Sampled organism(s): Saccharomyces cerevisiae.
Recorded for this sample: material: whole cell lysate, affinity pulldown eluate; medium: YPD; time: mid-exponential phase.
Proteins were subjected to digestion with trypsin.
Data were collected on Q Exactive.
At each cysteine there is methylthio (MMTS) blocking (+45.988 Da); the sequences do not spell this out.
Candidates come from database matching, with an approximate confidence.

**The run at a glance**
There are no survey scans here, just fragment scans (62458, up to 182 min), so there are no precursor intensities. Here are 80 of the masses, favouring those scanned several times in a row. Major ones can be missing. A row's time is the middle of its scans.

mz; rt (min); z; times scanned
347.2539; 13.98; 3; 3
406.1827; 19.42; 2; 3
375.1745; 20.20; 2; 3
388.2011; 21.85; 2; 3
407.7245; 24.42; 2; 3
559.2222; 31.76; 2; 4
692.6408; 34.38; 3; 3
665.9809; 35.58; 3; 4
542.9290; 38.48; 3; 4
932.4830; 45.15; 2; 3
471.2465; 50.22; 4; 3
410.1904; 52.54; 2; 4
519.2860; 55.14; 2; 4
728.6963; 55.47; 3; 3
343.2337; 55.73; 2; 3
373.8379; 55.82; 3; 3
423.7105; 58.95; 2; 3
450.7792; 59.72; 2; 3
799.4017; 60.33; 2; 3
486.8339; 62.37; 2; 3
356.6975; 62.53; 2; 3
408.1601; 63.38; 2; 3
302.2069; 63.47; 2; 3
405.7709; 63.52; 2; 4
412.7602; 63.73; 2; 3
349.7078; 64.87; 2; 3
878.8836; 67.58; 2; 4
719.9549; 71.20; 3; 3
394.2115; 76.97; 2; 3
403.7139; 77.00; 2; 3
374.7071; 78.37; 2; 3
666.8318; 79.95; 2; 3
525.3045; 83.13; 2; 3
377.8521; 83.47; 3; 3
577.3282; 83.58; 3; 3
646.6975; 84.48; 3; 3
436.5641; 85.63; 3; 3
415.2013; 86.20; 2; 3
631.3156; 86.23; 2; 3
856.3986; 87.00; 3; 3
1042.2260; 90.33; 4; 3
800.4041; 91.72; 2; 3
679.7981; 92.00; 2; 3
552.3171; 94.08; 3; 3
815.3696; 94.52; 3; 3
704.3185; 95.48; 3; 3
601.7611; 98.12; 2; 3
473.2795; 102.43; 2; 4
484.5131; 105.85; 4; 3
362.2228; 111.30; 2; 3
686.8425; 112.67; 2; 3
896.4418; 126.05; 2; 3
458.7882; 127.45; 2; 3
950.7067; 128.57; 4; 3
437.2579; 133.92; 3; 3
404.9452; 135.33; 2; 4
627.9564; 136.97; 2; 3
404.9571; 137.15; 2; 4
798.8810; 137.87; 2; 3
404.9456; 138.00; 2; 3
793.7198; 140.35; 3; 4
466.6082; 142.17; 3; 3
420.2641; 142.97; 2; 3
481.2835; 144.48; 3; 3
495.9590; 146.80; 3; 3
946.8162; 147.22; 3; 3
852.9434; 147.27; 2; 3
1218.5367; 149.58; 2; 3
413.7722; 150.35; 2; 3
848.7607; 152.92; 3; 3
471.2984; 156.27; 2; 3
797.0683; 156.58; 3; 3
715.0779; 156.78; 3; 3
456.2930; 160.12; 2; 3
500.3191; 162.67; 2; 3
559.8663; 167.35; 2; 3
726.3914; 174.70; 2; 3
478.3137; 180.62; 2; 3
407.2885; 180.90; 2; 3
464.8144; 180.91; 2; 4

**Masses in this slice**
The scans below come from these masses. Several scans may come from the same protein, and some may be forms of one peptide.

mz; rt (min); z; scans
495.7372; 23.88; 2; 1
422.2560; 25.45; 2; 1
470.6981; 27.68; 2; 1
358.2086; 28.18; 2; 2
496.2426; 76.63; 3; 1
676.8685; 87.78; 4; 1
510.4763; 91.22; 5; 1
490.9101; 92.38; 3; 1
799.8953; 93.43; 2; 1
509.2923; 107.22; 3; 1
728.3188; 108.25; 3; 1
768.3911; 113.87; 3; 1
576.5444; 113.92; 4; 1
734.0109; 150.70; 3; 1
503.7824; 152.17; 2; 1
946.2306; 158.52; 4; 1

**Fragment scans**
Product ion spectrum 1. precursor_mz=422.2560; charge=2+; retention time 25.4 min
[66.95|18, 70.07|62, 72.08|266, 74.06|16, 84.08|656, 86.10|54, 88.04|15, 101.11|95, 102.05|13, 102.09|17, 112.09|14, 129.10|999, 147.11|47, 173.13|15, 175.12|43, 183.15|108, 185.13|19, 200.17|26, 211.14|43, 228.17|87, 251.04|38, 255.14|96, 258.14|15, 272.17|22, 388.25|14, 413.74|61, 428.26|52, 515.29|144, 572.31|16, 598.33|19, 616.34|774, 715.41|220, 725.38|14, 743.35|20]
Explained peaks: y1 +R (175.12) | y2 +P (272.17) | y4 +GV (428.26) | y5 +S (515.29) | y6 +T (616.34) | y7 +V (715.41) | b2 +KV (228.17) | y2-NH3 (255.14) | y6-H2O (598.33) | b2-NH3 (211.14) | a1 (101.11) | a2 (200.17) | precursor-NH3++ (413.74) | P immonium (70.07) | V immonium (72.08) | T immonium (74.06) | K-NH3 immonium (84.08) | R-NH3 immonium (112.09)
Shortlist:
#1 KVTSGVPR (99%)
From: DNA-directed RNA polymerase II subunit RPB1 (RPO21, P04050)

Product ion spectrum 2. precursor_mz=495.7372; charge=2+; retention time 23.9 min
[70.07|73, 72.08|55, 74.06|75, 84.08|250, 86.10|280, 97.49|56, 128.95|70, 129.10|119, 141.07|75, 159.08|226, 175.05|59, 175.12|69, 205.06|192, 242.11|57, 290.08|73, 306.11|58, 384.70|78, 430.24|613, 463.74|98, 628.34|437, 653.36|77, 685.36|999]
Explained peaks: y1 +R (175.12) | y4 +PTG (430.24) | y6 +PT (628.34) | y7 +G (685.36) | b2 +TG (159.08) | b3 +M[Oxidation] (306.11) | b2-H2O (141.07) | b3-CH4SO (242.11) | a1 (74.06) | precursor-CH4SO++ (463.74) | int(GM[Oxidation]) (205.06) | P immonium (70.07)
Shortlist:
#1 TGM[Oxidation]GPTPTGR (99%)
From: DNA damage-inducible protein 1 (DDI1, P40087)

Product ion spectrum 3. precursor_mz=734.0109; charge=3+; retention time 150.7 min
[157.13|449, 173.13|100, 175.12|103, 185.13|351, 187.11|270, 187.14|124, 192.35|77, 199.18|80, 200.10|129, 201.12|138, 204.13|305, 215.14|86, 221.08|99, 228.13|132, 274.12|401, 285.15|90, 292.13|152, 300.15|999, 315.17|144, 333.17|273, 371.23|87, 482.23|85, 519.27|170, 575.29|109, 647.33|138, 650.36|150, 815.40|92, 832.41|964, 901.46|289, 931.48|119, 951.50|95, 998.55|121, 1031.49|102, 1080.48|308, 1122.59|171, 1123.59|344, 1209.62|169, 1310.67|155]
Explained peaks: y2 +GK (204.13) | y3 +E (333.17) | y5 +SV (519.27) | y6 +Q (647.33) | y8 +GQ (832.41) | y9 +V (931.48) | y10 +C (1080.48) | b3 +GSF (292.13) | y2-NH3 (187.11) | y3-H2O (315.17) | b3-H2O (274.12) | b10-H2O (1031.49) | int(IA-CO) (157.13) | int(IA) (185.13) | int(AQ) (200.10) | int(IN) (228.13) | int(VGQ) (285.15)
Shortlist:
#1 GSFINIAQMSACVGQQSVEGK (90%)
From: DNA-directed RNA polymerase II subunit RPB1 (RPO21, P04050)

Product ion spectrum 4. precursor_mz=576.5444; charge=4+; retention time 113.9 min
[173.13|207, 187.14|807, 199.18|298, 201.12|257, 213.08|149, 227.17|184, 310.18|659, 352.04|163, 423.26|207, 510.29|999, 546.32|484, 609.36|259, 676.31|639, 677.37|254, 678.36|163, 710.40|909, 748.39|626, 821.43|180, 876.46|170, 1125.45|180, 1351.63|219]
Explained peaks: y2 +YK (310.18) | y3 +L (423.26) | y4 +S (510.29) | y5 +V (609.36) | y6 +T (710.40) | b2 +IL (227.17) | b11 (1351.63) | b11++ (676.31) | y7-H2O (821.43) | a2 (199.18) | int(TV-CO) (173.13) | int(TV) (201.12)
Shortlist:
#1 ILNEHHLYDTDLETVSLYK (90%)
From: Histone-lysine N-methyltransferase SET5 (SET5, P38890)

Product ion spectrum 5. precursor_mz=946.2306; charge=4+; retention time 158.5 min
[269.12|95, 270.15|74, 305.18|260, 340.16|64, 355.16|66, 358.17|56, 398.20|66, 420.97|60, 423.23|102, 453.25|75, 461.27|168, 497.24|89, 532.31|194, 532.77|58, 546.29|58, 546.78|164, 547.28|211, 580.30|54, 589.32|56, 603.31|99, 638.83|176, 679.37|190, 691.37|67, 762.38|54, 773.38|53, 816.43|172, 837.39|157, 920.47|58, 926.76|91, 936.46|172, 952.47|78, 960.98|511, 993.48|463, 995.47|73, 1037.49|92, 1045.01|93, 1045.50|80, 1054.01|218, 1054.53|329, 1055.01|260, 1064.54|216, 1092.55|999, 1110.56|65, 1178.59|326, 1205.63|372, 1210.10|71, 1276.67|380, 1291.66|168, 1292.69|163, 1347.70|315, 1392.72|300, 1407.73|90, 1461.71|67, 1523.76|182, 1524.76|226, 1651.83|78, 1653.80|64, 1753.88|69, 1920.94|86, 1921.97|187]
Explained peaks: y3 +ASK (305.18) | y5 +GV (461.27) | y6 +A (532.31) | y7 +F (679.37) | y8 +H (816.43) | y10 +TF (1064.54) | y10++ (532.77) | y11 +N (1178.59) | y12 +L (1291.66) | y13 +T (1392.72) | y14 +M (1523.76) | y14++ (762.38) | y15 +Q (1651.83) | y18 +PAT (1920.94) | y18++ (960.98) | y20++ +GE (1054.01) | y21++ +I (1110.56) | b4 (423.23) | b8 (837.39) | b9 +V (936.46) | b10 +G (993.48) | b10++ (497.24) | b11 +V (1092.55) | b11++ (546.78) | b12 +L (1205.63) | b12++ (603.31) | b13 +A (1276.67) | b13++ (638.83) | b14 +A (1347.70) | y18-NH3++ (952.47) | y20-H2O++ (1045.01) | y20-NH3++ (1045.50) | b16-NH3++ (773.38) | int(PAT) (270.15) | int(GEPA) (355.16) | int(AAQS) (358.17) | int(PATQ) (398.20) | b11++ iso1 (547.28) | y14 iso1 (1524.76)
Shortlist:
#1 SVVHPGEMVGVLAAQSIGEPATQMTLNTFHFAGVASK (99%)
From: DNA-directed RNA polymerase II subunit RPB1 (RPO21, P04050)

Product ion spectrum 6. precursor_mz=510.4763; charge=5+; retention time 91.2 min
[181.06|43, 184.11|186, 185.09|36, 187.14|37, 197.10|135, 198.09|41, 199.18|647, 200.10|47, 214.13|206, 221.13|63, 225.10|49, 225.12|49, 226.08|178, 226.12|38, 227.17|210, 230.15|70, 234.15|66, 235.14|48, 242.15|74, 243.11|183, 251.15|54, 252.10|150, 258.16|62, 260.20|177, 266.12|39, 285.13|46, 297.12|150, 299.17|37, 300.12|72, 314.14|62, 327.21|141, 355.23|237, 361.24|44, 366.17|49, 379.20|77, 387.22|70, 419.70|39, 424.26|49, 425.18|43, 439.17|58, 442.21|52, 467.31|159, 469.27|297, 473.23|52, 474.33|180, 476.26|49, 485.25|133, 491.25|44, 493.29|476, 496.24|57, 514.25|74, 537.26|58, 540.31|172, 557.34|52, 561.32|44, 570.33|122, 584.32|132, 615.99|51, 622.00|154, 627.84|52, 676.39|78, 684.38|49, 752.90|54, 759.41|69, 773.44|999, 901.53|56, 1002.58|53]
Explained peaks: y2 +IK (260.20) | y3 +T (361.24) | y4 +L (474.33) | y6 +SD (676.39) | y7 +P (773.44) | y7++ (387.22) | y8 +K (901.53) | y9 +T (1002.58) | y10++ +H (570.33) | y11++ +D (627.84) | y12++ +I (684.38) | y13++ +H (752.90) | b2 +II (227.17) | b3 +Q (355.23) | b4 +N (469.27) | b5 +A (540.31) | y9-NH3++ (493.29) | y10-H2O++ (561.32) | a2 (199.18) | int(PS) (185.09) | int(AQ) (200.10) | int(TK) (230.15) | int(IQ) (242.15) | int(QN) (243.11) | int(HI) (251.15) | int(FH) (285.13) | int(PSD) (300.12) | int(QNA) (314.14) | int(HID) (366.17) | int(QNAQ) (442.21) | int(PSDLT) (514.25)
Shortlist:
#1 IIQNAQQTFHIDHTKPSDLTIK (99%)
From: DNA-directed RNA polymerase II subunit RPB1 (RPO21, P04050)

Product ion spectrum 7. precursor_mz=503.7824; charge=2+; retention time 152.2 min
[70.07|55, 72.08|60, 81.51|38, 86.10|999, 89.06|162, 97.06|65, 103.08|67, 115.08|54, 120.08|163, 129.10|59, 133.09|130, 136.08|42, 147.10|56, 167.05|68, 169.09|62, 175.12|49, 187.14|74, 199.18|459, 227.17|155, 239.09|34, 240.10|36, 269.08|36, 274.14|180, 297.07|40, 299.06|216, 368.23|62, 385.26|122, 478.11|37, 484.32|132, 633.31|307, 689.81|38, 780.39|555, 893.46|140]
Explained peaks: y1 +R (175.12) | y3 +PL (385.26) | y4 +V (484.32) | y5 +C (633.31) | y6 +F (780.39) | y7 +L (893.46) | b2 +IL (227.17) | y3-NH3 (368.23) | a2 (199.18) | int(FC-CO) (269.08) | int(FC) (297.07) | P immonium (70.07) | V immonium (72.08) | L/I immonium (86.10) | F immonium (120.08)
Shortlist:
#1 ILFCVPLR (99%)
From: Mannan polymerase II complex ANP1 subunit (ANP1, P32629)

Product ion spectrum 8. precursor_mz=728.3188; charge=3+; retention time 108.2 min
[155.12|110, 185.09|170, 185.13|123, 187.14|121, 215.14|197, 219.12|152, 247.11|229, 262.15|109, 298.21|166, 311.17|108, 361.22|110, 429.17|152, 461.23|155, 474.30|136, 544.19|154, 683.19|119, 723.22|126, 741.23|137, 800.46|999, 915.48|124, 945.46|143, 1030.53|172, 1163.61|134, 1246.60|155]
Explained peaks: y2 +SR (262.15) | y3 +V (361.22) | y4 +L (474.30) | y7 +PTQ (800.46) | y8 +D (915.48) | y9 +D (1030.53) | y11 +SE (1246.60) | b2 +M[Oxidation]V (247.11) | b6 (741.23) | b6-H2O (723.22) | a2 (219.12) | int(PS) (185.09) | int(PSEDD) (544.19)
Shortlist:
#1 M[Oxidation]VCETDVPSEDDPTQLVSR (90%)
From: DNA-directed RNA polymerase II subunit RPB1 (RPO21, P04050)

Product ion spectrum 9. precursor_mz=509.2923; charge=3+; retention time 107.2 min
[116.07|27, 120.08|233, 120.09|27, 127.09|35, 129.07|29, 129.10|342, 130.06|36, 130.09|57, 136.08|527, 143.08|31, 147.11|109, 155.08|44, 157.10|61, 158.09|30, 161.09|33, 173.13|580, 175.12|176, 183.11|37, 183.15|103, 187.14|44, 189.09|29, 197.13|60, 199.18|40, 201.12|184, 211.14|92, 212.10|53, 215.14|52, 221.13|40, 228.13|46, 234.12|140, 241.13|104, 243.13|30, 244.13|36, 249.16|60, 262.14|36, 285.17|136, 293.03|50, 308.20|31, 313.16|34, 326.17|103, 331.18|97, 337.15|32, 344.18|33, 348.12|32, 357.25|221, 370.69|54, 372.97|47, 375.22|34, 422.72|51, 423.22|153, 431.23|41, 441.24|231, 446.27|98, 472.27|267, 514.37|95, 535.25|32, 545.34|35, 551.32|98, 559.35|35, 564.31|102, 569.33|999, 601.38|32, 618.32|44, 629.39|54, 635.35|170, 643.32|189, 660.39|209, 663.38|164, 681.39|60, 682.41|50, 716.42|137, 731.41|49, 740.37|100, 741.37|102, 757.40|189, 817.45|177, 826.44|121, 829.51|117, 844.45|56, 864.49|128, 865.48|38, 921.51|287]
Explained peaks: y1 +K (147.11) | y2 +D (262.14) | y3 +L (375.22) | y4 +P (472.27) | y5 +P (569.33) | y5++ (285.17) | y6 +I (682.41) | b6 (681.39) | b7 +Y (844.45) | y1-H2O (129.10) | y1-NH3 (130.09) | y2-H2O (244.13) | y4-NH3++ (228.13) | y5-H2O (551.32) | b5-H2O (564.31) | b6-H2O (663.38) | b7-H2O (826.44) | int(IPP) (308.20) | int(PLD) (326.17) | int(PPLD) (423.22) | Y immonium (136.08)
Shortlist:
#1 ENKPIVYIPPLDK (99%)
From: Histone-lysine N-methyltransferase SET5 (SET5, P38890)

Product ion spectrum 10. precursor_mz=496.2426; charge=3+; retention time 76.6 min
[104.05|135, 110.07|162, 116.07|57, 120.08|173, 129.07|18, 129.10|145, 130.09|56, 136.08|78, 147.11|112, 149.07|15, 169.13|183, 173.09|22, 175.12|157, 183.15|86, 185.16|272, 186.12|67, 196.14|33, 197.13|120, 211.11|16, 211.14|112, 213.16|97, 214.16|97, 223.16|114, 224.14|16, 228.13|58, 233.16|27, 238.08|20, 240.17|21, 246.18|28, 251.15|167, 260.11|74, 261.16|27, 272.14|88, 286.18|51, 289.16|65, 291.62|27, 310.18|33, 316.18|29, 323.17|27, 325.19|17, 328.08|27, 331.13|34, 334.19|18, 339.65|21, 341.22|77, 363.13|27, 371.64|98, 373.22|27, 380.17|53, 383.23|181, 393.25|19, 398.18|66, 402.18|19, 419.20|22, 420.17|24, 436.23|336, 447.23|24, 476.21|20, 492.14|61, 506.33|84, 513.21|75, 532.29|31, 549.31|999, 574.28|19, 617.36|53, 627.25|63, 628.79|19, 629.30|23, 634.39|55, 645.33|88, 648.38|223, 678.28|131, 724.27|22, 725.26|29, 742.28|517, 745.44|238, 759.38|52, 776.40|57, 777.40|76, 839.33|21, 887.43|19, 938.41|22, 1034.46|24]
Explained peaks: y1 +R (175.12) | y2 +N (289.16) | y3 +F (436.23) | y4 +L (549.31) | y5 +V (648.38) | y6 +P (745.44) | y6++ (373.22) | b2 +HI (251.15) | b3 +M[Oxidation] (398.18) | b4 +D (513.21) | b5 +N (627.25) | b6 +D (742.28) | b6++ (371.64) | b7 +P (839.33) | b7++ (420.17) | b8 +V (938.41) | y2-NH3 (272.14) | y3-NH3 (419.20) | y4-NH3 (532.29) | y5-NH3++ (316.18) | b3-CH4SO (334.19) | b3-H2O (380.17) | b6-CH4SO (678.28) | b6-H2O (724.27) | b6-NH3 (725.26) | b6-NH3++ (363.13) | b9-NH3 (1034.46) | a2 (223.16) | int(PV-CO) (169.13) | int(VL-CO) (185.16) | int(PV) (197.13) | int(VL) (213.16) | int(LF-CO) (233.16) | int(LF) (261.16) | int(M[Oxidation]DND) (492.14) | M immonium (104.05) | H immonium (110.07) | F immonium (120.08)
Shortlist:
#1 HIM[Oxidation]DNDPVLFNR (99%)
From: DNA-directed RNA polymerase II subunit RPB1 (RPO21, P04050)

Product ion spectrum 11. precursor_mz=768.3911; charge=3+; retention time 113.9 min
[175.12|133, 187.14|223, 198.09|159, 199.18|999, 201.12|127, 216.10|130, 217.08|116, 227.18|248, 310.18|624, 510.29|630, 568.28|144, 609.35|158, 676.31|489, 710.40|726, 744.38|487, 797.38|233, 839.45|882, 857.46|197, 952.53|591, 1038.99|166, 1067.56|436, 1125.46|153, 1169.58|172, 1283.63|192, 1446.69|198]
Same neutral mass as scan 4, in a different charge state and at about the same time. Recurring here: that scan's b2, b11++, y2, y4, y5 and y6.
Explained peaks: y2 +YK (310.18) | y4 +SL (510.29) | y5 +V (609.35) | y6 +T (710.40) | y7 +E (839.45) | y8 +L (952.53) | y9 +D (1067.56) | y11 +DT (1283.63) | y12 +Y (1446.69) | y17++ (1038.99) | b2 +IL (227.18) | b6 (744.38) | b7 +L (857.46) | b9++ +YD (568.28) | b11++ +TD (676.31) | b13++ +LE (797.38) | a2 (199.18) | int(TV) (201.12) | int(DT) (217.08)
Shortlist:
#1 ILNEHHLYDTDLETVSLYK (99%)
From: Histone-lysine N-methyltransferase SET5 (SET5, P38890)

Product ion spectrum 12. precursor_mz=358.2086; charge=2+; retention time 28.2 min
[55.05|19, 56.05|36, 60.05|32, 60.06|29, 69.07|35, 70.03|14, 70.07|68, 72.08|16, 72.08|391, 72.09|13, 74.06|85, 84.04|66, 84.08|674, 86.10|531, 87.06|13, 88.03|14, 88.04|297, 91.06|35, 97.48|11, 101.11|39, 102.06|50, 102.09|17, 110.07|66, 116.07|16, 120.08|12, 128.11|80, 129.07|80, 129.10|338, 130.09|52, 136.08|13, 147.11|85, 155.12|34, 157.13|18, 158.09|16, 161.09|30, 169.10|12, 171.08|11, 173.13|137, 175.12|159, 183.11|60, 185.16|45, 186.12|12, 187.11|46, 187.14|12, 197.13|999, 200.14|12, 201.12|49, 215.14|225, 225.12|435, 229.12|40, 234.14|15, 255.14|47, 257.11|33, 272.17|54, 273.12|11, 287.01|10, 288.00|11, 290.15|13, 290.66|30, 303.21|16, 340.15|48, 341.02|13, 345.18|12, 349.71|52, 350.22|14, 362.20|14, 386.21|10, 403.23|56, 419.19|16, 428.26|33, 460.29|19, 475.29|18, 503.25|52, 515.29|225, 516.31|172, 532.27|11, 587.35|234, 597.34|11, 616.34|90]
Compared with scan 1, the neutral mass is about 128.09 Da lighter. Recurring here: that scan's y1, y2, y4, y5 and y6.
Explained peaks: y1 +R (175.12) | y2 +P (272.17) | y4 +GV (428.26) | y5 +S (515.29) | y6 +T (616.34) | b2 +VT (201.12) | b4 +SG (345.18) | y1-NH3 (158.09) | y2-NH3 (255.14) | b2-H2O (183.11) | a2 (173.13) | S immonium (60.05) | P immonium (70.07) | V immonium (72.08) | T immonium (74.06)
Shortlist:
#1 VTSGVPR (99%)
From: DNA-directed RNA polymerase II subunit RPB1 (RPO21, P04050)

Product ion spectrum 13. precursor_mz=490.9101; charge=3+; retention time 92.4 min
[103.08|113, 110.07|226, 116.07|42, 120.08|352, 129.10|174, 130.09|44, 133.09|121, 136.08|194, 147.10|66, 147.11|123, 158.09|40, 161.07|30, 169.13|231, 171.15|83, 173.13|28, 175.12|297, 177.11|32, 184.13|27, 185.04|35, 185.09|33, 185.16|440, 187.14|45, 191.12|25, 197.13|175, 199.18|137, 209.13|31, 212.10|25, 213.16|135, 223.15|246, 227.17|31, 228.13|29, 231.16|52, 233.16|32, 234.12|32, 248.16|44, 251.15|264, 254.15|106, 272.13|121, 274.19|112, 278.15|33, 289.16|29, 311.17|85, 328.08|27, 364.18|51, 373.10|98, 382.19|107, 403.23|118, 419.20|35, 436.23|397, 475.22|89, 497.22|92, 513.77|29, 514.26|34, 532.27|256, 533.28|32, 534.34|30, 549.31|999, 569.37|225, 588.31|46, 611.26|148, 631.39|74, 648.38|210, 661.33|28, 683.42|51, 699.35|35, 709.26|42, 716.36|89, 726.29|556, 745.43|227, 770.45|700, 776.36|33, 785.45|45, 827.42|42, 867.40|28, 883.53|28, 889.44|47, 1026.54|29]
Compared with scan 10, this peptide measures about 16.00 Da lighter. The peaks in common include that scan's b2, y1, y2, y3, y4, y5 and y6. Shifted by that mass: that scan's b3 to 382.19, b4 to 497.22, b5 to 611.26, b6 to 726.29.
Explained peaks: y1 +R (175.12) | y2 +N (289.16) | y3 +F (436.23) | y4 +L (549.31) | y5 +V (648.38) | y6 +P (745.43) | b2 +HI (251.15) | b3 +M (382.19) | b4 +D (497.22) | b5 +N (611.26) | b6 +D (726.29) | y1-NH3 (158.09) | y2-NH3 (272.13) | y3-NH3 (419.20) | b3-H2O (364.18) | b6-NH3 (709.26) | a2 (223.15) | int(PV-CO) (169.13) | int(VL-CO) (185.16) | int(PV) (197.13) | int(VL) (213.16) | H immonium (110.07) | F immonium (120.08)
Shortlist:
#1 HIMDNDPVLFNR (99%)
From: DNA-directed RNA polymerase II subunit RPB1 (RPO21, P04050)

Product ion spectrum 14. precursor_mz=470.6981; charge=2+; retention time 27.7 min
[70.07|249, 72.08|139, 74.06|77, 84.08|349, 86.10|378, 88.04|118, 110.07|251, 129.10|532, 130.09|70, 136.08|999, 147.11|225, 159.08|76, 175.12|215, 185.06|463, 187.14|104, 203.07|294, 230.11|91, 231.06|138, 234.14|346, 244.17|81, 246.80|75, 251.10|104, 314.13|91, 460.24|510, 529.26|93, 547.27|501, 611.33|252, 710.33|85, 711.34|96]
Explained peaks: y1 +K (147.11) | y2 +S (234.14) | y4 +PE (460.24) | y5 +S (547.27) | y6 +Y (710.33) | b2 +DD (231.06) | y1-H2O (129.10) | y1-NH3 (130.09) | y5-H2O (529.26) | a1 (88.04) | a2 (203.07) | int(YS) (251.10) | int(SPE) (314.13) | P immonium (70.07) | K-NH3 immonium (84.08) | Y immonium (136.08)
Shortlist:
#1 DDYSPESK (99%)
From: DNA-directed RNA polymerase II subunit RPB1 (RPO21, P04050)

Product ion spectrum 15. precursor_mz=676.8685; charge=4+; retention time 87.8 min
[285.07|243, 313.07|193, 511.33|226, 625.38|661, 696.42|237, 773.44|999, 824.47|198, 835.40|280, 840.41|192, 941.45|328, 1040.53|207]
Against scan 6, this peptide measures about 156.10 Da heavier. Recurring here: scan 6's y7. Shifted by that mass: scan 6's b3 to 511.33 (b4 here), b4 to 625.38 (b5 here), b5 to 696.42 (b6 here).
Explained peaks: y7 (773.44) | y18++ (1040.53) | b4 (511.33) | b5 +N (625.38) | b6 +A (696.42) | b7 +Q (824.47)
Shortlist:
#1 RIIQNAQQTFHIDHTKPSDLTIK (60%)
From: DNA-directed RNA polymerase II subunit RPB1 (RPO21, P04050), if the peptide is right

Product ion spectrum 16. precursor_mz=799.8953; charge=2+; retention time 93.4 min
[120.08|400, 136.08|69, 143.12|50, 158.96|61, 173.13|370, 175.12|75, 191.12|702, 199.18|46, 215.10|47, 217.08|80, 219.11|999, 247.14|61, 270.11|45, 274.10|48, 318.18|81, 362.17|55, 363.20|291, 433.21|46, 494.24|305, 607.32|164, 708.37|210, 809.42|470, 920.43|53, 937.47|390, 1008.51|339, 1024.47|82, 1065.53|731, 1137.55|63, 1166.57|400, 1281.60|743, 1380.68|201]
Explained peaks: y1 +R (175.12) | y3 +ST (363.20) | y4 +M (494.24) | y5 +I (607.32) | y6 +T (708.37) | y7 +T (809.42) | y8 +Q (937.47) | y9 +A (1008.51) | y10 +G (1065.53) | y11 +T (1166.57) | y12 +D (1281.60) | y13 +V (1380.68) | b2 +AF (219.11) | b3 +V (318.18) | b4 +D (433.21) | a2 (191.12) | int(VD) (215.10) | int(DT) (217.08) | int(FV) (247.14) | int(DTG) (274.10) | int(FVD) (362.17) | F immonium (120.08)
Shortlist:
#1 AFVDTGAQTTIMSTR (99%)
From: DNA damage-inducible protein 1 (DDI1, P40087)

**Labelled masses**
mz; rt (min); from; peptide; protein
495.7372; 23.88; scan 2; TGM[Oxidation]GPTPTGR; DDI1
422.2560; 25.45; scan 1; KVTSGVPR; RPO21
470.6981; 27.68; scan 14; DDYSPESK; RPO21
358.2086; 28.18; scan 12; VTSGVPR; RPO21
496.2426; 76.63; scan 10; HIM[Oxidation]DNDPVLFNR; RPO21
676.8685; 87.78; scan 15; RIIQNAQQTFHIDHTKPSDLTIK (uncertain); RPO21, if the peptide is right
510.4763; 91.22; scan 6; IIQNAQQTFHIDHTKPSDLTIK; RPO21
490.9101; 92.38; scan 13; HIMDNDPVLFNR; RPO21
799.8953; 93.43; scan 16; AFVDTGAQTTIMSTR; DDI1
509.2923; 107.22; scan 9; ENKPIVYIPPLDK; SET5
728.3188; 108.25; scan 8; M[Oxidation]VCETDVPSEDDPTQLVSR; RPO21
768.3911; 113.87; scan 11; ILNEHHLYDTDLETVSLYK; SET5
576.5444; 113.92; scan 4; ILNEHHLYDTDLETVSLYK; SET5
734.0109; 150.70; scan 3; GSFINIAQMSACVGQQSVEGK; RPO21
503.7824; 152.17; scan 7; ILFCVPLR; ANP1
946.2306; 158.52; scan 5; SVVHPGEMVGVLAAQSIGEPATQMTLNTFHFAGVASK; RPO21

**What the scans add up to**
- Scans 1, 3, 5, 6, 8, 10, 12, 13 and 14: 8 peptides of DNA-directed RNA polymerase II subunit RPB1 (RPO21, P04050). These scans cover residues 146-164, 435-446, 753-773, 790-797, 963-984 and 1056-1100 of its 1733 residues. Scan 15 may belong here too.
- Scans 2 and 16: 2 peptides of DNA damage-inducible protein 1 (DDI1, P40087). These scans cover residues 217-231 and 368-377 of its 428 residues.
- Scans 4, 9 and 11: 2 peptides of Histone-lysine N-methyltransferase SET5 (SET5, P38890). These scans cover residues 81-99 and 142-154 of its 526 residues.